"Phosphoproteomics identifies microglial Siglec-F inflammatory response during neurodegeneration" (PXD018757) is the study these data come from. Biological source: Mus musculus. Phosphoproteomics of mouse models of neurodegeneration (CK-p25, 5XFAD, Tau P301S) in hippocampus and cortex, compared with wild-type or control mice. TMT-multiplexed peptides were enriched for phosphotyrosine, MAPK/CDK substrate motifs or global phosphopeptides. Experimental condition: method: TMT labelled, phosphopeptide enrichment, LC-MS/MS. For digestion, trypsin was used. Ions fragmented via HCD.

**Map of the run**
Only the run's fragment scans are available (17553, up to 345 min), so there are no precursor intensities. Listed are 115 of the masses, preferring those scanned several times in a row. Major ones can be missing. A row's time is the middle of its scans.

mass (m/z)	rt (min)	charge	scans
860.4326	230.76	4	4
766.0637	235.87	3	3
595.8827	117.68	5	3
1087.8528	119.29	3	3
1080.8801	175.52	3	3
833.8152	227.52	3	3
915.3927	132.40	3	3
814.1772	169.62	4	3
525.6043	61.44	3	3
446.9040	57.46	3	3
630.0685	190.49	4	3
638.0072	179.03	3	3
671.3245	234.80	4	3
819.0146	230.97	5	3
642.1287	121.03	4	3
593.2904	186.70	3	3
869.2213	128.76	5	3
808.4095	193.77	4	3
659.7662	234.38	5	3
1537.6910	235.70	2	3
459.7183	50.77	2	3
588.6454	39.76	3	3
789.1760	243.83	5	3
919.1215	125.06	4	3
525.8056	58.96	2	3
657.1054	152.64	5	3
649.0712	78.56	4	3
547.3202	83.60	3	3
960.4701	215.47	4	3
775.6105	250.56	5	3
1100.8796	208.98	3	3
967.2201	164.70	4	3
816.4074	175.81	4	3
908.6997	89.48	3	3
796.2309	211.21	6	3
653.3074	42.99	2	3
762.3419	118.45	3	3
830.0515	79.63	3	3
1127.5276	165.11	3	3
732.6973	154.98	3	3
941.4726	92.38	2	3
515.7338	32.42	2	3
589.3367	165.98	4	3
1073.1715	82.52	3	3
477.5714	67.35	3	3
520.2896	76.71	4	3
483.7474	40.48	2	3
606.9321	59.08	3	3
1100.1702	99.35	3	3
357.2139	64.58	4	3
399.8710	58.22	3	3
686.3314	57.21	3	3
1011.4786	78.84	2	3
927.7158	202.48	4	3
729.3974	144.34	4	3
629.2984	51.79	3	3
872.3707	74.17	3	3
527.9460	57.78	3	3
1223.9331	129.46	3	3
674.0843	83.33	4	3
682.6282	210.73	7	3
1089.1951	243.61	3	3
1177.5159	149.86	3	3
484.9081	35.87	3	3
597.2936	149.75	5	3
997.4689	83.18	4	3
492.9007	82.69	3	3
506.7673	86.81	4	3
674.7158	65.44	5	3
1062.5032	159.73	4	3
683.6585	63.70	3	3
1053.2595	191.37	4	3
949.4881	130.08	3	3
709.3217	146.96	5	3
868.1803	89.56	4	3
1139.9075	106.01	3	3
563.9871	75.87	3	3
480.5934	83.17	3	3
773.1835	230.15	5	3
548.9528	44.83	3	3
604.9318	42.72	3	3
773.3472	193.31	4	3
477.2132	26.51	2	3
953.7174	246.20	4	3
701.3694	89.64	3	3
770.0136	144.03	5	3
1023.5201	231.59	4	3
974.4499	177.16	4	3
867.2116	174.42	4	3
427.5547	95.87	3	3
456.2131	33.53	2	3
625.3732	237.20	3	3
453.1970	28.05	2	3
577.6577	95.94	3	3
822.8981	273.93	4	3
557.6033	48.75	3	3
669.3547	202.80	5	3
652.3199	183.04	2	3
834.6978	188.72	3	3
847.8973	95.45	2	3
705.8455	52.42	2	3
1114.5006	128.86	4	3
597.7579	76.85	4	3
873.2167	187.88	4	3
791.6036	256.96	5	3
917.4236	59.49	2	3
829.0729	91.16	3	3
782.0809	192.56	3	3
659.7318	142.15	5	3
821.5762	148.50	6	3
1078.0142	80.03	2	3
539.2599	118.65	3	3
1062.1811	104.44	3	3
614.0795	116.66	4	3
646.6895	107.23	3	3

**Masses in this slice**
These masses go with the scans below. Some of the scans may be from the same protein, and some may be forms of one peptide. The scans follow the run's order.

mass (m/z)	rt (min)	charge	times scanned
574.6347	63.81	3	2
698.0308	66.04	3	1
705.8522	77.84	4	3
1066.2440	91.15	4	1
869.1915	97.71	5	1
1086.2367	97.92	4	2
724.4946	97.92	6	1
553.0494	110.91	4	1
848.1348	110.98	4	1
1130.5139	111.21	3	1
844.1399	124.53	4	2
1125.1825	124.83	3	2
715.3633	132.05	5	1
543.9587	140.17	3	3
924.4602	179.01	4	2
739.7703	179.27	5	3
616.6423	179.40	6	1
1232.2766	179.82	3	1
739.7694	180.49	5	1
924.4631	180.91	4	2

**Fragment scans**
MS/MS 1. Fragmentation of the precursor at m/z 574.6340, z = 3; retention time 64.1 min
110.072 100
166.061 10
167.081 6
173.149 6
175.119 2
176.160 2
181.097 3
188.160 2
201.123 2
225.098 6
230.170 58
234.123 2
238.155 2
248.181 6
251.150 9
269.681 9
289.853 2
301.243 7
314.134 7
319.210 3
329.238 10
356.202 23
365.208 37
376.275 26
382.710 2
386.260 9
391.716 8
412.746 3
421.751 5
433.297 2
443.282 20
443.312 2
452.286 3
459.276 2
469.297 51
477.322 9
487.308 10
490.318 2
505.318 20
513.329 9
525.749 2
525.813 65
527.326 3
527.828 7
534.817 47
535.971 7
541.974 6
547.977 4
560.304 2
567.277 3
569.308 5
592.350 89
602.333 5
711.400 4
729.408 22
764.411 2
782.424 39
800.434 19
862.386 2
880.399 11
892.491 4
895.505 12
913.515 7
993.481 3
What each peak is: 110.072 = immonium H, 225.098 = internal HS, 230.170 = cleaved tag, 251.150 = internal IH, 301.243 = a1, 314.134 = internal PTD, 329.238 = b1, 356.202 = y4-H2O^2, 365.208 = y4^2, 376.275 = y1, 386.260 = b2, 412.746 = y5-H2O^2, 421.751 = y5^2, 469.297 = b3-H3PO4, 487.308 = y2-H2O, 505.318 = y2, 541.974 = prec-H3PO4^3, 560.304 = b9-H3PO4^2, 567.277 = b3, 569.308 = y8-H2O^2, 592.350 = y3, 711.400 = y4-H2O, 729.408 = y4, 782.424 = b6-H3PO4, 862.386 = b6-H2O, 880.399 = b6, 895.505 = b7-H3PO4, 993.481 = b7
Leading candidate: (tmt)-VGT(ph)PTDIHSEK(tmt)
Confidence in the match: 95%
Other possibilities: nothing close
From: Ankyrin-2 (Ank2, Q8C8R3)

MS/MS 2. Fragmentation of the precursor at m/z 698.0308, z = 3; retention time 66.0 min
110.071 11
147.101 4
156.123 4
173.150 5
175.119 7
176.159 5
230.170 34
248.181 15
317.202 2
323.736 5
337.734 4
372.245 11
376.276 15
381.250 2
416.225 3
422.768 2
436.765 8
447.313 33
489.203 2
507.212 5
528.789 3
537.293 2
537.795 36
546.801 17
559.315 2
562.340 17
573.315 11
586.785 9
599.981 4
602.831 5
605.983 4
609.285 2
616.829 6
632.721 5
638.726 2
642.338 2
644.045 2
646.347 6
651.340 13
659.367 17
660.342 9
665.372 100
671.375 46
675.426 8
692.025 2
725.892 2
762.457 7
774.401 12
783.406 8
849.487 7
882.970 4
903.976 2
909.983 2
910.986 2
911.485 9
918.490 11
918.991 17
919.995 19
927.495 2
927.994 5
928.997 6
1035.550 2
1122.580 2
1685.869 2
What each peak is: 230.170 = cleaved tag, 317.202 = b1, 337.734 = b2^2, 372.245 = b3-H3PO4^2, 376.276 = y1, 436.765 = b4-H3PO4^2, 447.313 = y2, 537.795 = b6-H3PO4^2, 562.340 = y3, 573.315 = b7-H3PO4^2, 586.785 = b6^2, 616.829 = b8-H3PO4^2, 660.342 = b9-H3PO4^2, 665.372 = prec-H3PO4^3, 675.426 = y4, 692.025 = prec-H2O^3, 762.457 = y5, 774.401 = b11-H3PO4^2, 849.487 = y6, 1035.550 = y8, 1122.580 = y9
Leading candidate: (tmt)-SK(tmt)S(ph)ESDASSLDAK(tmt)
Confidence in the match: 95%
Other possibilities: nothing close
From: Ankyrin-2 (Ank2, Q8C8R3)

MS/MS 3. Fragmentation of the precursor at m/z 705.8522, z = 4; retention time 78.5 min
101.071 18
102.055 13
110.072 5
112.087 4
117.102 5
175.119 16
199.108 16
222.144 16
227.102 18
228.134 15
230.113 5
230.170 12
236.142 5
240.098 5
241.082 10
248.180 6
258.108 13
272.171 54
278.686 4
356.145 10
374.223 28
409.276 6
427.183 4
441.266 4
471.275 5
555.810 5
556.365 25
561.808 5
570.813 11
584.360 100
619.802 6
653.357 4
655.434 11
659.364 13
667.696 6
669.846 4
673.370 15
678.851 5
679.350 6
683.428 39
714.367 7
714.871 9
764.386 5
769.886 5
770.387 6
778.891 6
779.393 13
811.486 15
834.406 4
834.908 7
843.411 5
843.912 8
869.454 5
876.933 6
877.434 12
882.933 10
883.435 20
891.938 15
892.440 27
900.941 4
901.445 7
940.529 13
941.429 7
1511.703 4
What each peak is: 101.071 = immonium Q, 102.055 = immonium E, 112.087 = immonium R-NH3, 175.119 = y1, 199.108 = internal EP-CO, 227.102 = internal EP, 228.134 = internal VQ, 230.113 = internal QE-CO, 230.170 = cleaved tag, 240.098 = internal QE-H2O, 258.108 = internal QE, 272.171 = y2, 356.145 = internal EPE, 374.223 = b2, 427.183 = internal PEEA, 471.275 = b3, 556.365 = a4, 570.813 = y8-H3PO4^2, 584.360 = b4, 619.802 = y8^2, 655.434 = a5, 678.851 = y10-H3PO4^2, 679.350 = y10-H3PO4^2 M+1, 683.428 = b5, 714.367 = y11-H3PO4^2, 714.871 = y11-H3PO4^2 M+1, 778.891 = y12-H3PO4^2, 811.486 = b6, 843.411 = y13-H3PO4^2, 843.912 = y13-H3PO4^2 M+1, 891.938 = y14-H3PO4^2, 892.440 = y14-H3PO4^2 M+1, 940.529 = b7
Leading candidate: (tmt)-GSPIVQEPEEASEPK(tmt)EESS(ph)PR
Confidence in the match: 85%
Other possibilities: (tmt)-GSPIVQEPEEASEPK(tmt)EES(ph)SPR, 15%
The doubt is over which residue is modified.
From: Ankyrin-2 (Ank2, Q8C8R3)

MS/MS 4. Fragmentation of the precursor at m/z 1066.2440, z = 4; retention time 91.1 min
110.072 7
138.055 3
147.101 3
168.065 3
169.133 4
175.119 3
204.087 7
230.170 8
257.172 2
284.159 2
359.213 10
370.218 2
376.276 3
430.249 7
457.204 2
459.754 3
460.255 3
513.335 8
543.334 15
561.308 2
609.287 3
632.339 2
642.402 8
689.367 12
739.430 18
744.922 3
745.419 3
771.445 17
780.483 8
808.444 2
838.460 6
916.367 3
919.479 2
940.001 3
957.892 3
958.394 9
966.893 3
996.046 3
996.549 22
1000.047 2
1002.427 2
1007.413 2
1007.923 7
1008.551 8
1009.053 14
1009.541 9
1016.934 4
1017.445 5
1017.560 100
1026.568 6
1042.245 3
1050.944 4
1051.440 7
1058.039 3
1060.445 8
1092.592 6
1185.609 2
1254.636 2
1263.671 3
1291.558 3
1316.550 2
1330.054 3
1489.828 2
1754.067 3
What each peak is: 110.072 = immonium H, 230.170 = cleaved tag, 257.172 = y2^2, 284.159 = internal VSP, 359.213 = b1, 370.218 = y4^2, 376.276 = y1, 457.204 = internal PSNSA, 460.255 = b2, 513.335 = y2, 561.308 = b3, 689.367 = b4, 739.430 = y4, 744.922 = y12-H3PO4^2, 745.419 = y12-H3PO4^2 M+1, 808.444 = y5-H3PO4, 916.367 = b14^2, 957.892 = b15-H2O^2, 958.394 = b15-NH3^2, 966.893 = b15^2, 1007.923 = b16-NH3^2, 1050.944 = b17-H2O^2, 1051.440 = b17-NH3^2, 1092.592 = y8-H3PO4, 1291.558 = b9, 1330.054 = b23-NH3^2
Leading candidate: (tmt)-ETTQPETC(cam)DGHGC(cam)ETVSPSNSATPVSLGVQS(ph)PEHK(tmt)
Confidence in the match: 85%
Other possibilities: something unlisted, 15%
From: Ankyrin-2 (Ank2, Q8C8R3)

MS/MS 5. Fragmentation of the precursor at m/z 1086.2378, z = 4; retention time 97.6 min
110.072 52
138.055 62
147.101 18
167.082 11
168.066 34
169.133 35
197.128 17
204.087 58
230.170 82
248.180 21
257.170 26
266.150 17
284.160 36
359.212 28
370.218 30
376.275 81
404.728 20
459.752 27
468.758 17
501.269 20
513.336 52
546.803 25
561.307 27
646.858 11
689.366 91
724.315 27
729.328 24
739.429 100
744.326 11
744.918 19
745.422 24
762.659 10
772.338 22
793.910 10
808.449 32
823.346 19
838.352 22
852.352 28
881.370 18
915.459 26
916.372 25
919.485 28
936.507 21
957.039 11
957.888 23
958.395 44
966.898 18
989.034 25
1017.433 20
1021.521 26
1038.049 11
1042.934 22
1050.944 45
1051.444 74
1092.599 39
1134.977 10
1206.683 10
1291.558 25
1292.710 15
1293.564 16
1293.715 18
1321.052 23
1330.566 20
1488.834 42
Against scan 4, this peptide measures about 79.98 Da heavier. Shared peaks include that scan's b9, b14^2, b15^2, y1, y2, y2^2, y4 and y4^2.
What each peak is: 110.072 = immonium H, 169.133 = internal PV-CO, 197.128 = internal PV, 230.170 = cleaved tag, 257.170 = y2^2, 266.150 = internal PVS-H2O, 284.160 = internal PVS, 359.212 = b1, 370.218 = y4^2, 376.275 = y1, 404.728 = y5-H3PO4^2, 468.758 = y6-H3PO4^2, 513.336 = y2, 546.803 = y8-H3PO4^2, 561.307 = b3, 646.858 = y10-H3PO4^2, 689.366 = b4, 739.429 = y4, 744.918 = y12-H3PO4^2, 745.422 = y12-H3PO4^2 M+1, 793.910 = y12^2, 808.449 = y5-H3PO4, 915.459 = b6, 916.372 = b14^2, 936.507 = y6-H3PO4, 957.888 = b15-H2O^2, 958.395 = b15-H2O^2 M+1, 966.898 = b15^2, 1050.944 = b17-H3PO4^2, 1051.444 = b17-H3PO4^2 M+1, 1092.599 = y8-H3PO4, 1291.558 = b9, 1292.710 = y10-H3PO4, 1293.715 = y10-H3PO4 M+1, 1330.566 = b10-H2O, 1488.834 = y12-H3PO4
Leading candidate: (tmt)-ETTQPETC(cam)DGHGC(cam)ETVS(ph)PSNSATPVSLGVQS(ph)PEHK(tmt)
Confidence in the match: 65%
Other possibilities: (tmt)-ETTQPETC(cam)DGHGC(cam)ETVSPSNSAT(ph)PVSLGVQS(ph)PEHK(tmt), 10%; something unlisted, 25%
The doubt is over which residue is modified.
From: Ankyrin-2 (Ank2, Q8C8R3), if the peptide is right

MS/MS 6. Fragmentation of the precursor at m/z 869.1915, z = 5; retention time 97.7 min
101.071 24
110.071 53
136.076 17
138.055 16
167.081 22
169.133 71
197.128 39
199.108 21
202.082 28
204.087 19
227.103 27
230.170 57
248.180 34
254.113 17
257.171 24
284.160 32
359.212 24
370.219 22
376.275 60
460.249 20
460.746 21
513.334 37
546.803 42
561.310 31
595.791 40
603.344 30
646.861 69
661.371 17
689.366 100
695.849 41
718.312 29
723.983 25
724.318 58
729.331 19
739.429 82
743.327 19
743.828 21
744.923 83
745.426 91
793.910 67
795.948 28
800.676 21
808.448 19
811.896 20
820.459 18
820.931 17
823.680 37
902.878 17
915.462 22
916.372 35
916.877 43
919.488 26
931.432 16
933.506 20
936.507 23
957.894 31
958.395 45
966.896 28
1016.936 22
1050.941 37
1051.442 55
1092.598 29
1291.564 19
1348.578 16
Against scan 4, the neutral mass is about 79.97 Da heavier. Shared peaks include that scan's b9, b14^2, b15^2, y1, y2, y2^2, y4 and y4^2.
What each peak is: 101.071 = immonium Q, 110.071 = immonium H, 169.133 = internal PV-CO, 197.128 = internal PV, 199.108 = internal TP, 202.082 = internal SN, 227.103 = internal PE, 230.170 = cleaved tag, 257.171 = y2^2, 284.160 = internal PVS, 359.212 = b1, 370.219 = y4^2, 376.275 = y1, 513.334 = y2, 546.803 = y8-H3PO4^2, 561.310 = b3, 595.791 = y8^2, 603.344 = y9-H3PO4^2, 646.861 = y10-H3PO4^2, 661.371 = a4, 689.366 = b4, 695.849 = y10^2, 739.429 = y4, 743.327 = b11^2, 743.828 = b11^2 M+1, 744.923 = y12-H3PO4^2, 745.426 = y12-H3PO4^2 M+1, 793.910 = y12^2, 808.448 = y5-H3PO4, 915.462 = b6, 916.372 = b14^2, 916.877 = b14^2 M+1, 936.507 = y6-H3PO4, 957.894 = b15-H2O^2, 958.395 = b15-H2O^2 M+1, 966.896 = b15^2, 1050.941 = b17-H3PO4^2, 1051.442 = b17-H3PO4^2 M+1, 1092.598 = y8-H3PO4, 1291.564 = b9, 1348.578 = b10
Leading candidate: (tmt)-ETTQPETC(cam)DGHGC(cam)ETVS(ph)PSNSATPVSLGVQS(ph)PEHK(tmt)
Confidence in the match: 70%
Other possibilities: (tmt)-ETTQPETC(cam)DGHGC(cam)ETVSPSNSAT(ph)PVSLGVQS(ph)PEHK(tmt), 15%; (tmt)-ETTQPETC(cam)DGHGC(cam)ETVSPSNS(ph)ATPVSLGVQS(ph)PEHK(tmt), 5%
The doubt is over which residue is modified.
From: Ankyrin-2 (Ank2, Q8C8R3)

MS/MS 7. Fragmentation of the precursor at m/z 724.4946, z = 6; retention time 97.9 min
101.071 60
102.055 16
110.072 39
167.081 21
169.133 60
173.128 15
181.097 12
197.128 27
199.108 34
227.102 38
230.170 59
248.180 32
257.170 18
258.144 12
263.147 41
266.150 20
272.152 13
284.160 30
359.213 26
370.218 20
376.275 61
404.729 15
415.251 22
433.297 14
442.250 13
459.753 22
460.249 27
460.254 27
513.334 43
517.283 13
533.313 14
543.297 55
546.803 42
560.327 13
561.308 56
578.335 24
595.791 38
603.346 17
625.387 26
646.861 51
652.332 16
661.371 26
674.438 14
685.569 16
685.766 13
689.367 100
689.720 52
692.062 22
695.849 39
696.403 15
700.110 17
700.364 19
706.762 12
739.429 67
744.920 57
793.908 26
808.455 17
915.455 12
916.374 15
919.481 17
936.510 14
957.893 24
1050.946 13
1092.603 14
What each peak is: 101.071 = immonium Q, 102.055 = immonium E, 110.072 = immonium H, 169.133 = internal PV-CO, 181.097 = internal TP-H2O, 197.128 = internal PV, 199.108 = internal TP, 227.102 = internal PE, 230.170 = cleaved tag, 257.170 = y2^2, 258.144 = internal SLG, 266.150 = internal VSP-H2O, 284.160 = internal VSP, 359.213 = b1, 370.218 = y4^2, 376.275 = y1, 404.729 = y5-H3PO4^2, 442.250 = b2-H2O, 513.334 = y2, 533.313 = a3, 543.297 = b3-H2O, 546.803 = y8-H3PO4^2, 561.308 = b3, 595.791 = y8^2, 603.346 = y9-H3PO4^2, 646.861 = y10-H3PO4^2, 652.332 = y9^2, 661.371 = a4, 689.367 = b4, 695.849 = y10^2, 739.429 = y4, 744.920 = y12-H3PO4^2, 793.908 = y12^2, 808.455 = y5-H3PO4, 915.455 = b6, 936.510 = y6-H3PO4, 957.893 = b15-H3PO4^2, 1050.946 = b17-H3PO4^2, 1092.603 = y8-H3PO4
Leading candidate: (tmt)-ETTQPET(ph)C(cam)DGHGC(cam)ETVSPSNSATPVSLGVQS(ph)PEHK(tmt)
Confidence in the match: 40%
Other possibilities: (tmt)-ETTQPETC(cam)DGHGC(cam)ETVS(ph)PSNSATPVSLGVQS(ph)PEHK(tmt), 25%; (tmt)-ETTQPETC(cam)DGHGC(cam)ET(ph)VSPSNSATPVSLGVQS(ph)PEHK(tmt), 20%; (tmt)-ETTQPETC(cam)DGHGC(cam)ETVSPSNSAT(ph)PVSLGVQS(ph)PEHK(tmt), 5%
The doubt is over which residue is modified.
From: Ankyrin-2 (Ank2, Q8C8R3)

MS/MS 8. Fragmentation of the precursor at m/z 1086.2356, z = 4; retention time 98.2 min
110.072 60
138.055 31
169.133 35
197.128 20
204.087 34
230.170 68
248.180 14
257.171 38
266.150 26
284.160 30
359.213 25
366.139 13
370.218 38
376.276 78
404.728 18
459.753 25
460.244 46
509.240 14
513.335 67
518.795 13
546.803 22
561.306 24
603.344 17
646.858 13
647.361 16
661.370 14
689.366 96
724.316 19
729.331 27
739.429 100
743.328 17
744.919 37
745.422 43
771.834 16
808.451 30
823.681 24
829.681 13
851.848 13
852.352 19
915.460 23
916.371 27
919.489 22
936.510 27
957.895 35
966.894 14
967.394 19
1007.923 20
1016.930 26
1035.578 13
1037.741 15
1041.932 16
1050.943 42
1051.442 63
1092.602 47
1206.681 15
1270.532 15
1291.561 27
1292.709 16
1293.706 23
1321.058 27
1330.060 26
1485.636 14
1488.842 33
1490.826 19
Compared with scan 4, the neutral mass is about 79.97 Da heavier. Recurring here: scan 4's b9, b14^2, b15^2, y1, y2, y2^2, y4 and y4^2.
What each peak is: 110.072 = immonium H, 169.133 = internal PV-CO, 197.128 = internal PV, 230.170 = cleaved tag, 257.171 = y2^2, 266.150 = internal PVS-H2O, 284.160 = internal PVS, 359.213 = b1, 370.218 = y4^2, 376.276 = y1, 404.728 = y5-H3PO4^2, 509.240 = y6-NH3^2, 513.335 = y2, 546.803 = y8-H3PO4^2, 561.306 = b3, 603.344 = y9-H3PO4^2, 646.858 = y10-H3PO4^2, 647.361 = y10-H3PO4^2 M+1, 661.370 = a4, 689.366 = b4, 739.429 = y4, 743.328 = b11^2, 744.919 = y12-H3PO4^2, 745.422 = y12-H3PO4^2 M+1, 771.834 = b12^2, 808.451 = y5-H3PO4, 851.848 = b13^2, 852.352 = b13^2 M+1, 915.460 = b6, 916.371 = b14^2, 936.510 = y6-H3PO4, 957.895 = b15-H2O^2, 966.894 = b15^2, 967.394 = b15^2 M+1, 1007.923 = b16-NH3^2, 1035.578 = y7-H3PO4, 1050.943 = b17-H3PO4^2, 1051.442 = b17-H3PO4^2 M+1, 1092.602 = y8-H3PO4, 1291.561 = b9, 1292.709 = y10-H3PO4, 1293.706 = y10-H3PO4 M+1, 1485.636 = b11, 1488.842 = y12-H3PO4
Leading candidate: (tmt)-ETTQPETC(cam)DGHGC(cam)ETVS(ph)PSNSATPVSLGVQS(ph)PEHK(tmt)
Confidence in the match: 75%
Other possibilities: (tmt)-ETTQPETC(cam)DGHGC(cam)ETVSPSNSAT(ph)PVSLGVQS(ph)PEHK(tmt), 10%; (tmt)-ETTQPETC(cam)DGHGC(cam)ET(ph)VSPSNSATPVSLGVQS(ph)PEHK(tmt), 5%
The doubt is over which residue is modified.
From: Ankyrin-2 (Ank2, Q8C8R3)

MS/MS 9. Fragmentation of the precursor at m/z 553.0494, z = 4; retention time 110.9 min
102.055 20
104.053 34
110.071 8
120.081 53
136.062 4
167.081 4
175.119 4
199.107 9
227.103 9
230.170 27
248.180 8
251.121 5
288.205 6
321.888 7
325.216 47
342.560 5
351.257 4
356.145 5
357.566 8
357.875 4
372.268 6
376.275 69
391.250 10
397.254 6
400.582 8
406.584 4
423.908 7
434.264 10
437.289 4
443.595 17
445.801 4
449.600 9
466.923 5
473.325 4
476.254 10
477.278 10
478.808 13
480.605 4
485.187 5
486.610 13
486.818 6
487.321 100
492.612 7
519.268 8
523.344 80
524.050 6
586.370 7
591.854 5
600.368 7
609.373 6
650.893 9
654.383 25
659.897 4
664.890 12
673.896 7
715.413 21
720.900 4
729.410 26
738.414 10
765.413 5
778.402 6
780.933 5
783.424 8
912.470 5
What each peak is: 102.055 = immonium E, 104.053 = immonium M, 120.081 = immonium F, 199.107 = internal PE-CO, 227.103 = internal PE, 230.170 = cleaved tag, 356.145 = internal PEE, 357.875 = b4^3, 372.268 = b2^2, 376.275 = y1, 437.289 = b3-NH3^2, 445.801 = b3^2, 476.254 = b7^3, 485.187 = internal RFT(ph), 487.321 = b4-H3PO4^2, 519.268 = b8^3, 523.344 = y2, 600.368 = b6-H3PO4^2, 654.383 = y3, 664.890 = b7-H3PO4^2, 729.410 = b8-H3PO4^2, 765.413 = y4-H2O, 778.402 = b8^2, 783.424 = y4, 912.470 = y5
Leading candidate: (tmt)-K(tmt)RFT(ph)PEEEMFK(tmt)
Confidence in the match: 99%
Other possibilities: nothing close
From: Ankyrin-2 (Ank2, Q8C8R3)

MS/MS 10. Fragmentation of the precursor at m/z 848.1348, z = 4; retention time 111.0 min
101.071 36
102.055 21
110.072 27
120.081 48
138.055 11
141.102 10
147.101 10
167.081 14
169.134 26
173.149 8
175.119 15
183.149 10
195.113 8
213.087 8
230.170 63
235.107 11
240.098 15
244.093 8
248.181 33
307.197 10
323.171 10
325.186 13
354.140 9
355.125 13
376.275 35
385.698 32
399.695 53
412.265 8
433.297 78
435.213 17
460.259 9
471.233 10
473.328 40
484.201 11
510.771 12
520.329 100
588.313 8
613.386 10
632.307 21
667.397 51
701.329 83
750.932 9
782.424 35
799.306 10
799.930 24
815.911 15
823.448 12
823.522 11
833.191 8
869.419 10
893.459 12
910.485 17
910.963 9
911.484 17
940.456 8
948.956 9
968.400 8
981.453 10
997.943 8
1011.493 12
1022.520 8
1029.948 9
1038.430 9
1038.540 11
What each peak is: 101.071 = immonium Q, 102.055 = immonium E, 110.072 = immonium H, 120.081 = immonium F, 230.170 = cleaved tag, 235.107 = internal FS, 244.093 = internal QD, 325.186 = internal PVQ, 376.275 = y1, 433.297 = y2, 460.259 = b2, 510.771 = y7-H2O^2, 520.329 = y3, 632.307 = b4, 667.397 = y4, 701.329 = b5-H3PO4, 782.424 = y5, 799.306 = b5, 869.419 = b7-H3PO4, 893.459 = y6-NH3, 910.485 = y6, 911.484 = y6 M+1, 940.456 = b8-H3PO4, 1011.493 = b9-H3PO4, 1038.430 = b8, 1038.540 = y7
Leading candidate: (tmt)-TEGDS(ph)PAAALS(ph)PQM(ox)HQEPVQQDFSGK(tmt)
Confidence in the match: 99%
Other possibilities: nothing close
From: Ankyrin-2 (Ank2, Q8C8R3)

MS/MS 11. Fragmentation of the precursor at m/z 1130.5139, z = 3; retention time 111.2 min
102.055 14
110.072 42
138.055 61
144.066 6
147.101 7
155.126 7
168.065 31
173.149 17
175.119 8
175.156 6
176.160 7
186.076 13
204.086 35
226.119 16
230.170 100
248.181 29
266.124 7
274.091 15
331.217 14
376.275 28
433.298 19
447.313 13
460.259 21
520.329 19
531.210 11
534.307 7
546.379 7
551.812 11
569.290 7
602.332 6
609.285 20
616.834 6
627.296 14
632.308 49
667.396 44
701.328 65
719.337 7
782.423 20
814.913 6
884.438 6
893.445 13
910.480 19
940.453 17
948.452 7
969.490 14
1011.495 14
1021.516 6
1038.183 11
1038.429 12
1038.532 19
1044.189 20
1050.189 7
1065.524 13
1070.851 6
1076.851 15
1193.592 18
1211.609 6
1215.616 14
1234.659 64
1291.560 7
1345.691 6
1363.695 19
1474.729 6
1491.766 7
The same neutral mass as scan 10, in a different charge state and at about the same time. Shared peaks include scan 10's b8, y1, y2, y3, y4, y5, y6 and y7.
What each peak is: 102.055 = immonium E, 110.072 = immonium H, 226.119 = internal PQ, 230.170 = cleaved tag, 266.124 = internal HQ, 331.217 = b1, 376.275 = y1, 433.298 = y2, 460.259 = b2, 520.329 = y3, 632.308 = b4, 667.396 = y4, 701.328 = b5-H3PO4, 782.423 = y5, 814.913 = y12^2, 910.480 = y6, 940.453 = b8-H3PO4, 1011.495 = b9-H3PO4, 1021.516 = y7-NH3, 1038.429 = b8, 1038.532 = y7, 1234.659 = y9, 1345.691 = y10-H2O, 1363.695 = y10, 1474.729 = y11-NH3, 1491.766 = y11
Leading candidate: (tmt)-TEGDS(ph)PAAALS(ph)PQM(ox)HQEPVQQDFSGK(tmt)
Confidence in the match: 99%
Other possibilities: nothing close
From: Ankyrin-2 (Ank2, Q8C8R3)

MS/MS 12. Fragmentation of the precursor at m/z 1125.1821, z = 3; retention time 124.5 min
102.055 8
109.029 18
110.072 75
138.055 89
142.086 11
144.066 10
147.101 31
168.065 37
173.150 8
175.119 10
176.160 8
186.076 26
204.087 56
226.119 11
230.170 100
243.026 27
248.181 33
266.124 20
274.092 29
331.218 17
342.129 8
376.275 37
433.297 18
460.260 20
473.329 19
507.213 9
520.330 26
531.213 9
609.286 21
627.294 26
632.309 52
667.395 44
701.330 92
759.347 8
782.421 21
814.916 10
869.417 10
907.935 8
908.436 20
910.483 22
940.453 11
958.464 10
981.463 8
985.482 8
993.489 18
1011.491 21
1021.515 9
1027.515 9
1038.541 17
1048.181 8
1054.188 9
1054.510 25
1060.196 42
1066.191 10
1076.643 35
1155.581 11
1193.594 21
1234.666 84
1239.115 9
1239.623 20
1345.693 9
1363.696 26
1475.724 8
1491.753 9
Compared with scan 10, the neutral mass is about 15.99 Da lighter. Recurring here: scan 10's b4, y1, y2, y3, y4, y5, y6 and y7.
What each peak is: 102.055 = immonium E, 110.072 = immonium H, 226.119 = internal PQ, 230.170 = cleaved tag, 266.124 = internal HQ, 331.218 = b1, 376.275 = y1, 433.297 = y2, 460.260 = b2, 520.330 = y3, 632.309 = b4, 667.395 = y4, 701.330 = b5-H3PO4, 782.421 = y5, 814.916 = y12^2, 869.417 = b7-H3PO4, 910.483 = y6, 940.453 = b8-H3PO4, 1011.491 = b9-H3PO4, 1021.515 = y7-NH3, 1038.541 = y7, 1234.666 = y9, 1239.115 = y21-H3PO4^2, 1239.623 = y21-H3PO4^2 M+1, 1345.693 = y10-H2O, 1363.696 = y10, 1491.753 = y11
Leading candidate: (tmt)-TEGDS(ph)PAAALS(ph)PQMHQEPVQQDFSGK(tmt)
Confidence in the match: 99%
Other possibilities: nothing close
From: Ankyrin-2 (Ank2, Q8C8R3)

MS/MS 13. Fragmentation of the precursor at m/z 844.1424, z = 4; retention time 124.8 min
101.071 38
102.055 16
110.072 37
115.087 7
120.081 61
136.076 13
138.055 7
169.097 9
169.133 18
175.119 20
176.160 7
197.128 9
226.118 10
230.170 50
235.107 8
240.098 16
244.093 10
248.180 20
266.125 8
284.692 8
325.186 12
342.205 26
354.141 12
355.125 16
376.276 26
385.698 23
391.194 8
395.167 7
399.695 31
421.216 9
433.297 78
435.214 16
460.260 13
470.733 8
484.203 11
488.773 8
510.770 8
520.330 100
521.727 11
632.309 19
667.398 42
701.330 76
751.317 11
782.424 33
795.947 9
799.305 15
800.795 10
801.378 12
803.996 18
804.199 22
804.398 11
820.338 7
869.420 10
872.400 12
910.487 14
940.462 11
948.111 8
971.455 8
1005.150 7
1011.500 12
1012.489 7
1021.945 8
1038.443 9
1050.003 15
Same neutral mass as scan 12, at another charge and at about the same time. The peaks in common include that scan's b2, b4, y1, y2, y3, y4, y5 and y6.
What each peak is: 101.071 = immonium Q, 102.055 = immonium E, 110.072 = immonium H, 120.081 = immonium F, 169.097 = internal PA, 169.133 = internal PV-CO, 197.128 = internal PV, 226.118 = internal PQ, 230.170 = cleaved tag, 235.107 = internal FS, 244.093 = internal QD, 266.125 = internal HQ, 325.186 = internal PVQ, 376.276 = y1, 395.167 = internal HQE, 433.297 = y2, 460.260 = b2, 510.770 = y7-H2O^2, 520.330 = y3, 632.309 = b4, 667.398 = y4, 701.330 = b5-H3PO4, 751.317 = internal PQMHQE, 782.424 = y5, 799.305 = b5, 869.420 = b7-H3PO4, 910.487 = y6, 940.462 = b8-H3PO4, 1011.500 = b9-H3PO4, 1038.443 = b8
Leading candidate: (tmt)-TEGDS(ph)PAAALS(ph)PQMHQEPVQQDFSGK(tmt)
Confidence in the match: 90%
Other possibilities: nothing close
From: Ankyrin-2 (Ank2, Q8C8R3)

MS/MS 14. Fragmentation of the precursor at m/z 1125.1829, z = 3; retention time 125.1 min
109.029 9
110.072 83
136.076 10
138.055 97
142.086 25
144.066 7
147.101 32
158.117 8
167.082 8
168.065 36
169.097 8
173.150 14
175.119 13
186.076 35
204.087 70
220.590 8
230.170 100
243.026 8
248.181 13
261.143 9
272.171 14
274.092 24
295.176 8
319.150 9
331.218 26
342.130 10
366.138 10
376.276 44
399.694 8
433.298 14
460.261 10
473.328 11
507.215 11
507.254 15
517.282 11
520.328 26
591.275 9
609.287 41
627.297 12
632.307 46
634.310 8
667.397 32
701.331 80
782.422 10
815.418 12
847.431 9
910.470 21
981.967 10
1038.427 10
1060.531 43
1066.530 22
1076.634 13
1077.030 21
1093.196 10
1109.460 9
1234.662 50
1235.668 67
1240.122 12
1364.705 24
Same precursor as scan 12. Shared peaks include that scan's b4, y1, y2, y3, y4, y5, y6 and y9.
What each peak is: 110.072 = immonium H, 230.170 = cleaved tag, 331.218 = b1, 376.276 = y1, 433.298 = y2, 460.261 = b2, 517.282 = b3, 520.328 = y3, 632.307 = b4, 667.397 = y4, 701.331 = b5-H3PO4, 782.422 = y5, 910.470 = y6, 1038.427 = b8, 1109.460 = b9, 1234.662 = y9, 1235.668 = y9 M+1
Leading candidate: (tmt)-TEGDS(ph)PAAALS(ph)PQMHQEPVQQDFSGK(tmt)
Confidence in the match: 99%
Other possibilities: nothing close
From: Ankyrin-2 (Ank2, Q8C8R3)

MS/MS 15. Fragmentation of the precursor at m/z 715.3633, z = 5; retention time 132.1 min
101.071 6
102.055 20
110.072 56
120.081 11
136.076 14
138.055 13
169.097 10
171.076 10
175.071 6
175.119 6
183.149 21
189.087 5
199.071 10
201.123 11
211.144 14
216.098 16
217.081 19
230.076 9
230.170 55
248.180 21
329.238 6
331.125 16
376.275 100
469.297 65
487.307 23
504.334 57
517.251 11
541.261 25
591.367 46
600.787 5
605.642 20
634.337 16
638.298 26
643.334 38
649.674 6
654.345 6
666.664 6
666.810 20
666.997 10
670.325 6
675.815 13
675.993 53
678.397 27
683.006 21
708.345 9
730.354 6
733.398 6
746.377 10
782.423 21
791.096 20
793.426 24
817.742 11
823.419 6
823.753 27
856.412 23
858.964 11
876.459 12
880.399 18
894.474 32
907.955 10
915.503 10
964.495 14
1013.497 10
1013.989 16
Relative to scan 1, the neutral mass is about 1850.90 Da heavier. The peaks in common include that scan's b1, b6 and y1.
What each peak is: 101.071 = immonium Q, 102.055 = immonium E, 110.072 = immonium H, 175.071 = internal SS, 183.149 = internal LP-CO, 189.087 = internal TD-CO, 199.071 = internal TD-H2O, 211.144 = internal LP, 216.098 = internal TN, 217.081 = internal TD, 230.076 = internal ND, 230.170 = cleaved tag, 329.238 = b1, 331.125 = internal TND, 376.275 = y1, 469.297 = b3-H3PO4, 487.307 = y2-NH3, 504.334 = y2, 541.261 = internal PITND, 591.367 = y3, 638.298 = b12^3, 654.345 = internal PITNDI, 675.993 = b13^3, 678.397 = y4, 708.345 = b14^3, 782.423 = b6-H3PO4, 793.426 = y5, 817.742 = b17^3, 876.459 = y6-H2O, 880.399 = b6, 894.474 = y6, 907.955 = b12-H3PO4^2, 964.495 = b13-H3PO4^2, 1013.497 = b13^2
Leading candidate: (tmt)-VGT(ph)PTDIHS(ph)EK(tmt)ELPITNDITDSSQK(tmt)
Confidence in the match: 90%
Other possibilities: (tmt)-VGTPT(ph)DIHS(ph)EK(tmt)ELPITNDITDSSQK(tmt), 10%
The doubt is over which residue is modified.
From: Ankyrin-2 (Ank2, Q8C8R3)

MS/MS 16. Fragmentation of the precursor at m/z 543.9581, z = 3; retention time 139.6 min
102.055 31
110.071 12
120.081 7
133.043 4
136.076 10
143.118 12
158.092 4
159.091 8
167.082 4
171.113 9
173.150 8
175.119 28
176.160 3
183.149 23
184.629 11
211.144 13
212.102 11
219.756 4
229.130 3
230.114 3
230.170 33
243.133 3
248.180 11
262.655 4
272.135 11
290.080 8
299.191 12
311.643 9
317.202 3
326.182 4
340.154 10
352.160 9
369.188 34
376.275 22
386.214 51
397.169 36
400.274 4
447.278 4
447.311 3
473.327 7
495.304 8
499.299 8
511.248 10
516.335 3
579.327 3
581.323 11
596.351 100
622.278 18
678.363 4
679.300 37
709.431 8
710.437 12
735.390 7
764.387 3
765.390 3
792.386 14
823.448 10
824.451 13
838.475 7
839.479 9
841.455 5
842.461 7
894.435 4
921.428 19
What each peak is: 102.055 = immonium E, 143.118 = internal GL-CO, 158.092 = y1-NH3, 171.113 = internal GL, 175.119 = y1, 183.149 = internal LP-CO, 211.144 = internal LP, 212.102 = internal PN, 230.170 = cleaved tag, 243.133 = internal LE, 272.135 = y2-NH3, 369.188 = y3-NH3, 386.214 = y3, 397.169 = b1, 499.299 = y4, 579.327 = y5-NH3, 581.323 = b4-H3PO4, 596.351 = y5, 622.278 = b3, 679.300 = b4, 709.431 = y6, 764.387 = a5, 792.386 = b5, 823.448 = b6-H3PO4, 838.475 = y7, 921.428 = b6
Leading candidate: (tmt)-S(ph)PQGLELPLPNR
Confidence in the match: 99%
Other possibilities: nothing close
From: Ankyrin-2 (Ank2, Q8C8R3)

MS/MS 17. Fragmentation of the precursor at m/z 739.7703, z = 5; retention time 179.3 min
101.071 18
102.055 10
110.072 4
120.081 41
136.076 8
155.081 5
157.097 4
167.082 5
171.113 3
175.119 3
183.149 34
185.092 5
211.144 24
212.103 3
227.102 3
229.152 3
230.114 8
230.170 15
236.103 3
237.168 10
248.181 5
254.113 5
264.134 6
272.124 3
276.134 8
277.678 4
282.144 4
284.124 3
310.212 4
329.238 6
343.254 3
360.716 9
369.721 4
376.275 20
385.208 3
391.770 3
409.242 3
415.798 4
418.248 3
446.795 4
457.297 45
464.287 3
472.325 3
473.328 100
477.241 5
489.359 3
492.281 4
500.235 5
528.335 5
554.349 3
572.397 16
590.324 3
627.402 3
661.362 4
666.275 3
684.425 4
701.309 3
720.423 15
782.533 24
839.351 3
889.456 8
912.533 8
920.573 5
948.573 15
What each peak is: 101.071 = immonium Q, 102.055 = immonium E, 120.081 = immonium F, 157.097 = internal PS-CO, 167.082 = internal PS-H2O, 183.149 = internal PL-CO, 185.092 = internal PS, 211.144 = internal PL, 212.103 = internal TQ-H2O, 227.102 = internal PE, 230.114 = internal TQ, 230.170 = cleaved tag, 237.168 = y2^2, 264.134 = internal PPS-H2O, 276.134 = internal QF, 282.144 = internal PPS, 310.212 = internal PIV, 329.238 = b1, 376.275 = y1, 391.770 = y5^2, 457.297 = b2, 473.328 = y2, 492.281 = internal PPSPL, 554.349 = b3, 572.397 = y3, 720.423 = b5-H2O, 782.533 = y5, 920.573 = a7, 948.573 = b7
Leading candidate: (tmt)-VQPPSPLPS(ph)SIDSNSS(ph)PEEATQFQPIVPK(tmt)
Confidence in the match: 15%
Other possibilities: (tmt)-VQPPSPLPSS(ph)IDSNSS(ph)PEEATQFQPIVPK(tmt), 15%; (tmt)-VQPPSPLPSSIDS(ph)NSS(ph)PEEATQFQPIVPK(tmt), 10%; (tmt)-VQPPSPLPSSIDSNS(ph)S(ph)PEEATQFQPIVPK(tmt), 10%; something unlisted, 50%
The doubt is over which residue is modified.
From: Ankyrin-2 (Ank2, Q8C8R3), if the peptide is right

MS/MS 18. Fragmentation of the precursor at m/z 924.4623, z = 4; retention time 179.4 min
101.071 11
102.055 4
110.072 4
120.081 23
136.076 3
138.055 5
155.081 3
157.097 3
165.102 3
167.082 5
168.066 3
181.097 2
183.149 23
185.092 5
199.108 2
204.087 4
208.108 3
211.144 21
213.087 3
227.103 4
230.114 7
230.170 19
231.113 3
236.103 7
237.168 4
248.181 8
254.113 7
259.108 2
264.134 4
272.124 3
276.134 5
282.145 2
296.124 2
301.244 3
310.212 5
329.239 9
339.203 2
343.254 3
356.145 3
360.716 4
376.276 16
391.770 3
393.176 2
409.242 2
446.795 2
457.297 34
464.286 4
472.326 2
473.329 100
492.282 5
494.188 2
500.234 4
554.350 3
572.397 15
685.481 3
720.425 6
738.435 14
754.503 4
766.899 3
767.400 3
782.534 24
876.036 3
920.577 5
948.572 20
What each peak is: 101.071 = immonium Q, 102.055 = immonium E, 120.081 = immonium F, 157.097 = internal PS-CO, 167.082 = internal PS-H2O, 183.149 = internal PL-CO, 185.092 = internal PS, 199.108 = internal PE-CO, 211.144 = internal PL, 227.103 = internal PE, 230.114 = internal TQ, 230.170 = cleaved tag, 237.168 = y2^2, 264.134 = internal PPS-H2O, 276.134 = internal QF, 282.145 = internal PPS, 301.244 = a1, 310.212 = internal PIV, 329.239 = b1, 339.203 = internal QPI, 356.145 = internal PEE, 376.276 = y1, 391.770 = y5^2, 457.297 = b2, 473.329 = y2, 492.282 = internal PPSPL, 554.350 = b3, 572.397 = y3, 685.481 = y4, 720.425 = b5-H2O, 738.435 = b5, 782.534 = y5, 920.577 = a7, 948.572 = b7
Leading candidate: (tmt)-VQPPSPLPS(ph)SIDSNSS(ph)PEEATQFQPIVPK(tmt)
Confidence in the match: 15%
Other possibilities: (tmt)-VQPPSPLPSS(ph)IDSNSS(ph)PEEATQFQPIVPK(tmt), 15%; (tmt)-VQPPSPLPSSIDSNS(ph)S(ph)PEEATQFQPIVPK(tmt), 10%; (tmt)-VQPPSPLPSSIDS(ph)NSS(ph)PEEATQFQPIVPK(tmt), 10%; something unlisted, 50%
The doubt is over which residue is modified.
From: Ankyrin-2 (Ank2, Q8C8R3), if the peptide is right

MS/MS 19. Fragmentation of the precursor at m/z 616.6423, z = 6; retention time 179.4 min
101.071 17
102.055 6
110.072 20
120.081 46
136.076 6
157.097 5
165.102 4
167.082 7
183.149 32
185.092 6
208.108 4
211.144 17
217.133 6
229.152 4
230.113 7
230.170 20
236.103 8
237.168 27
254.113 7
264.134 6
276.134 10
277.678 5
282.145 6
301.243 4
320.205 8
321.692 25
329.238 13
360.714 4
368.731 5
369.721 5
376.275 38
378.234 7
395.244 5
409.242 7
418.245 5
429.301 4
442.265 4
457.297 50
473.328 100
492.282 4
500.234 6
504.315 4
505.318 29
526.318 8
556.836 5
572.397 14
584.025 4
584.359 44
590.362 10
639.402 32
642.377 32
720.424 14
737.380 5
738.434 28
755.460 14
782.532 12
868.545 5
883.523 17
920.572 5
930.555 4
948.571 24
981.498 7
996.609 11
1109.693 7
What each peak is: 101.071 = immonium Q, 102.055 = immonium E, 120.081 = immonium F, 157.097 = internal PS-CO, 167.082 = internal PS-H2O, 183.149 = internal PL-CO, 185.092 = internal PS, 211.144 = internal PL, 230.113 = internal TQ, 230.170 = cleaved tag, 237.168 = y2^2, 264.134 = internal PPS-H2O, 276.134 = internal QF, 282.145 = internal PPS, 301.243 = a1, 329.238 = b1, 376.275 = y1, 429.301 = a2, 457.297 = b2, 473.328 = y2, 492.282 = internal PPSPL, 572.397 = y3, 720.424 = b5-H2O, 738.434 = b5, 782.532 = y5, 920.572 = a7, 930.555 = b7-H2O, 948.571 = b7
Leading candidate: (tmt)-VQPPSPLPS(ph)SIDSNSS(ph)PEEATQFQPIVPK(tmt)
Confidence in the match: 20%
Other possibilities: (tmt)-VQPPSPLPSS(ph)IDSNSS(ph)PEEATQFQPIVPK(tmt), 15%; (tmt)-VQPPSPLPSSIDS(ph)NSS(ph)PEEATQFQPIVPK(tmt), 10%; (tmt)-VQPPSPLPSSIDSNS(ph)S(ph)PEEATQFQPIVPK(tmt), 10%; something unlisted, 45%
The doubt is over which residue is modified.
From: Ankyrin-2 (Ank2, Q8C8R3), if the peptide is right

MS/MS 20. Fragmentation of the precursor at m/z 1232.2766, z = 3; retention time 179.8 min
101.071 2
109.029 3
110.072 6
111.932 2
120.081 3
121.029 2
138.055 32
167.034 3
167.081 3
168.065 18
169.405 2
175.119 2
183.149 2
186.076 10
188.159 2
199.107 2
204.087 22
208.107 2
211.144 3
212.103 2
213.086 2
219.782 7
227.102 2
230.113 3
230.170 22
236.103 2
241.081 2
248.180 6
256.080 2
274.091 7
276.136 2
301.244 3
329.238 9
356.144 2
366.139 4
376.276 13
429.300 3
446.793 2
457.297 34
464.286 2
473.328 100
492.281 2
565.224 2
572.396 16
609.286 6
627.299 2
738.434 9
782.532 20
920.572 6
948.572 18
What each peak is: 101.071 = immonium Q, 120.081 = immonium F, 183.149 = internal PL-CO, 199.107 = internal PE-CO, 211.144 = internal PL, 212.103 = internal TQ-H2O, 227.102 = internal PE, 230.113 = internal TQ, 230.170 = cleaved tag, 276.136 = internal QF, 301.244 = a1, 329.238 = b1, 356.144 = internal PEE, 376.276 = y1, 429.300 = a2, 457.297 = b2, 473.328 = y2, 492.281 = internal PPSPL, 572.396 = y3, 738.434 = b5, 782.532 = y5, 920.572 = a7, 948.572 = b7
Leading candidate: (tmt)-VQPPSPLPS(ph)SIDSNSS(ph)PEEATQFQPIVPK(tmt)
Confidence in the match: 20%
Other possibilities: (tmt)-VQPPSPLPSS(ph)IDSNSS(ph)PEEATQFQPIVPK(tmt), 10%; (tmt)-VQPPSPLPSSIDS(ph)NSS(ph)PEEATQFQPIVPK(tmt), 10%; (tmt)-VQPPSPLPSSIDSNSS(ph)PEEAT(ph)QFQPIVPK(tmt), 5%; something unlisted, 55%
The doubt is over which residue is modified.
From: Ankyrin-2 (Ank2, Q8C8R3), if the peptide is right

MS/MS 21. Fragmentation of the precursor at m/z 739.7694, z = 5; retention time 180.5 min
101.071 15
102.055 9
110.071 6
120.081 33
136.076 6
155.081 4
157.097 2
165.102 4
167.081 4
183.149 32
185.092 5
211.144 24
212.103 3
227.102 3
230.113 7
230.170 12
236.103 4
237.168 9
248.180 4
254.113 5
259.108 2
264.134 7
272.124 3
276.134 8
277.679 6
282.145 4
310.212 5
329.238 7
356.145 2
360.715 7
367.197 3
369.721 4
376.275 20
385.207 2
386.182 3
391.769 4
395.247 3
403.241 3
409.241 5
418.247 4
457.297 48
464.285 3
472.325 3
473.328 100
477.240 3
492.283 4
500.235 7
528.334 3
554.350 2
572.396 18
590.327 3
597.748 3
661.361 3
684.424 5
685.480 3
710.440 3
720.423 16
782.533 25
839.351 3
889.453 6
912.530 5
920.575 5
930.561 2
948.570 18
What each peak is: 101.071 = immonium Q, 102.055 = immonium E, 120.081 = immonium F, 157.097 = internal PS-CO, 167.081 = internal PS-H2O, 183.149 = internal PL-CO, 185.092 = internal PS, 211.144 = internal PL, 212.103 = internal TQ-H2O, 227.102 = internal PE, 230.113 = internal TQ, 230.170 = cleaved tag, 237.168 = y2^2, 264.134 = internal PPS-H2O, 276.134 = internal QF, 282.145 = internal PPS, 310.212 = internal PIV, 329.238 = b1, 356.145 = internal PEE, 376.275 = y1, 391.769 = y5^2, 457.297 = b2, 473.328 = y2, 492.283 = internal PPSPL, 554.350 = b3, 572.396 = y3, 685.480 = y4, 720.423 = b5-H2O, 782.533 = y5, 920.575 = a7, 930.561 = b7-H2O, 948.570 = b7
Leading candidate: (tmt)-VQPPSPLPS(ph)SIDSNSS(ph)PEEATQFQPIVPK(tmt)
Confidence in the match: 15%
Other possibilities: (tmt)-VQPPSPLPSS(ph)IDSNSS(ph)PEEATQFQPIVPK(tmt), 10%; (tmt)-VQPPSPLPSSIDS(ph)NSS(ph)PEEATQFQPIVPK(tmt), 10%; (tmt)-VQPPSPLPSSIDSNS(ph)S(ph)PEEATQFQPIVPK(tmt), 10%; something unlisted, 55%
The doubt is over which residue is modified.
From: Ankyrin-2 (Ank2, Q8C8R3), if the peptide is right

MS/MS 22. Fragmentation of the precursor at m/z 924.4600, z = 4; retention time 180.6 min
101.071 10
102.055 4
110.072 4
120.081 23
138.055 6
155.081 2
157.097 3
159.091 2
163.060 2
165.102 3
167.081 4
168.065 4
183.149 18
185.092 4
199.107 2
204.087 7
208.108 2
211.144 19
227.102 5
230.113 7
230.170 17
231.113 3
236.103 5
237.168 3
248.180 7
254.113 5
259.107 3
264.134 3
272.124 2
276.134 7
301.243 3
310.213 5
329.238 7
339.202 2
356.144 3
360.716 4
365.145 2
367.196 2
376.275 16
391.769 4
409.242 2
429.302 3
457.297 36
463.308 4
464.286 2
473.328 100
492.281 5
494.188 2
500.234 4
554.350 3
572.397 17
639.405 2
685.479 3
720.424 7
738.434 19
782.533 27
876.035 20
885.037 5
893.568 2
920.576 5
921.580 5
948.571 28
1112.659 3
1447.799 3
What each peak is: 101.071 = immonium Q, 102.055 = immonium E, 120.081 = immonium F, 157.097 = internal PS-CO, 167.081 = internal PS-H2O, 183.149 = internal PL-CO, 185.092 = internal PS, 199.107 = internal PE-CO, 211.144 = internal PL, 227.102 = internal PE, 230.113 = internal TQ, 230.170 = cleaved tag, 237.168 = y2^2, 254.113 = internal PSS-H2O, 272.124 = internal PSS, 276.134 = internal QF, 301.243 = a1, 310.213 = internal PIV, 329.238 = b1, 339.202 = internal QPI, 356.144 = internal PEE, 376.275 = y1, 391.769 = y5^2, 429.302 = a2, 457.297 = b2, 473.328 = y2, 492.281 = internal PPSPL, 500.234 = internal PSSID, 554.350 = b3, 572.397 = y3, 685.479 = y4, 720.424 = b5-H2O, 738.434 = b5, 782.533 = y5, 893.568 = y6-NH3, 920.576 = a7, 921.580 = a7 M+1, 948.571 = b7, 1447.799 = b12
Leading candidate: (tmt)-VQPPSPLPSSIDS(ph)NSS(ph)PEEATQFQPIVPK(tmt)
Confidence in the match: 25%
Other possibilities: (tmt)-VQPPSPLPSSIDSNS(ph)S(ph)PEEATQFQPIVPK(tmt), 25%; (tmt)-VQPPSPLPSSIDSNSS(ph)PEEAT(ph)QFQPIVPK(tmt), 15%; (tmt)-VQPPSPLPSSIDS(ph)NS(ph)SPEEATQFQPIVPK(tmt), 5%; something unlisted, 30%
The doubt is over which residue is modified.
From: Ankyrin-2 (Ank2, Q8C8R3), if the peptide is right

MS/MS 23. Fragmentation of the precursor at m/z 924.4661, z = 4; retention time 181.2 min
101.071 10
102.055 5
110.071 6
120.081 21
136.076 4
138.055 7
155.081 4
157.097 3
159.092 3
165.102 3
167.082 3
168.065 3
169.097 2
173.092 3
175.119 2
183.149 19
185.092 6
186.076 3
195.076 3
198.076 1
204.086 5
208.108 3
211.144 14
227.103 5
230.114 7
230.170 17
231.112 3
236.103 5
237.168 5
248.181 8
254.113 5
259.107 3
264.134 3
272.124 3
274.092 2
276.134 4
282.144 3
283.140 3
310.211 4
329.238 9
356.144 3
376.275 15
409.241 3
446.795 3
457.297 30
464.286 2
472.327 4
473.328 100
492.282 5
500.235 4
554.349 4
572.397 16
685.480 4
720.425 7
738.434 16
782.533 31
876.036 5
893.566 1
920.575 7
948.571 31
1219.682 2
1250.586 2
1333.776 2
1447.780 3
What each peak is: 101.071 = immonium Q, 102.055 = immonium E, 120.081 = immonium F, 155.081 = internal AT-H2O, 157.097 = internal PS-CO, 167.082 = internal PS-H2O, 173.092 = internal AT, 183.149 = internal PL-CO, 185.092 = internal PS, 211.144 = internal PL, 227.103 = internal PE, 230.114 = internal TQ, 230.170 = cleaved tag, 237.168 = y2^2, 254.113 = internal PSS-H2O, 264.134 = internal PPS-H2O, 272.124 = internal PSS, 276.134 = internal QF, 282.144 = internal PPS, 310.211 = internal PIV, 329.238 = b1, 356.144 = internal PEE, 376.275 = y1, 457.297 = b2, 473.328 = y2, 492.282 = internal PPSPL, 500.235 = internal PSSID, 554.349 = b3, 572.397 = y3, 685.480 = y4, 720.425 = b5-H2O, 738.434 = b5, 782.533 = y5, 893.566 = y6-NH3, 920.575 = a7, 948.571 = b7, 1219.682 = b10
Leading candidate: (tmt)-VQPPSPLPSSIDSNS(ph)S(ph)PEEATQFQPIVPK(tmt)
Confidence in the match: 25%
Other possibilities: (tmt)-VQPPSPLPSSIDS(ph)NSS(ph)PEEATQFQPIVPK(tmt), 25%; (tmt)-VQPPSPLPSSIDSNSS(ph)PEEAT(ph)QFQPIVPK(tmt), 15%; (tmt)-VQPPSPLPSSIDS(ph)NS(ph)SPEEATQFQPIVPK(tmt), 5%; something unlisted, 30%
The doubt is over which residue is modified.
From: Ankyrin-2 (Ank2, Q8C8R3), if the peptide is right

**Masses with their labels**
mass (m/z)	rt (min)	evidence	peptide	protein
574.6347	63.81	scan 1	(tmt)-VGT(ph)PTDIHSEK(tmt)	Ank2
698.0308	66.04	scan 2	(tmt)-SK(tmt)S(ph)ESDASSLDAK(tmt)	Ank2
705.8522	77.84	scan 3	(tmt)-GSPIVQEPEEASEPK(tmt)EESS(ph)PR (site uncertain)	Ank2
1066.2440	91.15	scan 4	(tmt)-ETTQPETC(cam)DGHGC(cam)ETVSPSNSATPVSLGVQS(ph)PEHK(tmt)	Ank2
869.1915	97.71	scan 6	(tmt)-ETTQPETC(cam)DGHGC(cam)ETVS(ph)PSNSATPVSLGVQS(ph)PEHK(tmt) (site uncertain)	Ank2
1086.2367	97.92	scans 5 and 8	(tmt)-ETTQPETC(cam)DGHGC(cam)ETVS(ph)PSNSATPVSLGVQS(ph)PEHK(tmt) (site uncertain)	Ank2
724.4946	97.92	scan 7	(tmt)-ETTQPET(ph)C(cam)DGHGC(cam)ETVSPSNSATPVSLGVQS(ph)PEHK(tmt) (site uncertain)	Ank2
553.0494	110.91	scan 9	(tmt)-K(tmt)RFT(ph)PEEEMFK(tmt)	Ank2
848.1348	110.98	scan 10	(tmt)-TEGDS(ph)PAAALS(ph)PQM(ox)HQEPVQQDFSGK(tmt)	Ank2
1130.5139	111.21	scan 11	(tmt)-TEGDS(ph)PAAALS(ph)PQM(ox)HQEPVQQDFSGK(tmt)	Ank2
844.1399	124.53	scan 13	(tmt)-TEGDS(ph)PAAALS(ph)PQMHQEPVQQDFSGK(tmt)	Ank2
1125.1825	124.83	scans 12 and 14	(tmt)-TEGDS(ph)PAAALS(ph)PQMHQEPVQQDFSGK(tmt)	Ank2
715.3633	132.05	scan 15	(tmt)-VGT(ph)PTDIHS(ph)EK(tmt)ELPITNDITDSSQK(tmt) (site uncertain)	Ank2
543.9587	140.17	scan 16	(tmt)-S(ph)PQGLELPLPNR	Ank2
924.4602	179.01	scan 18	(tmt)-VQPPSPLPS(ph)SIDSNSS(ph)PEEATQFQPIVPK(tmt) (only a guess)	Ank2, if the peptide is right
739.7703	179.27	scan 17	(tmt)-VQPPSPLPS(ph)SIDSNSS(ph)PEEATQFQPIVPK(tmt) (only a guess)	Ank2, if the peptide is right
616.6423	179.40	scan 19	(tmt)-VQPPSPLPS(ph)SIDSNSS(ph)PEEATQFQPIVPK(tmt) (only a guess)	Ank2, if the peptide is right
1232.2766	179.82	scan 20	(tmt)-VQPPSPLPS(ph)SIDSNSS(ph)PEEATQFQPIVPK(tmt) (only a guess)	Ank2, if the peptide is right
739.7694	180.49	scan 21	(tmt)-VQPPSPLPS(ph)SIDSNSS(ph)PEEATQFQPIVPK(tmt) (only a guess)	Ank2, if the peptide is right
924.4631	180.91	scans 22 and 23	(tmt)-VQPPSPLPSSIDSNS(ph)S(ph)PEEATQFQPIVPK(tmt) (only a guess)	Ank2, if the peptide is right

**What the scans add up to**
- Scans 1, 2, 3, 4, 6, 7, 8, 9, 10, 11, 12, 13, 14, 15 and 16: 8 peptides of Ankyrin-2 (Ank2, Q8C8R3). These scans cover residues 2230-2254, 2364-2375, 2539-2549, 2725-2759, 3341-3353, 3682-3707 and 3763-3783 of its 3898 residues. Scans 5, 17, 18, 19, 20, 21, 22 and 23 may belong here too.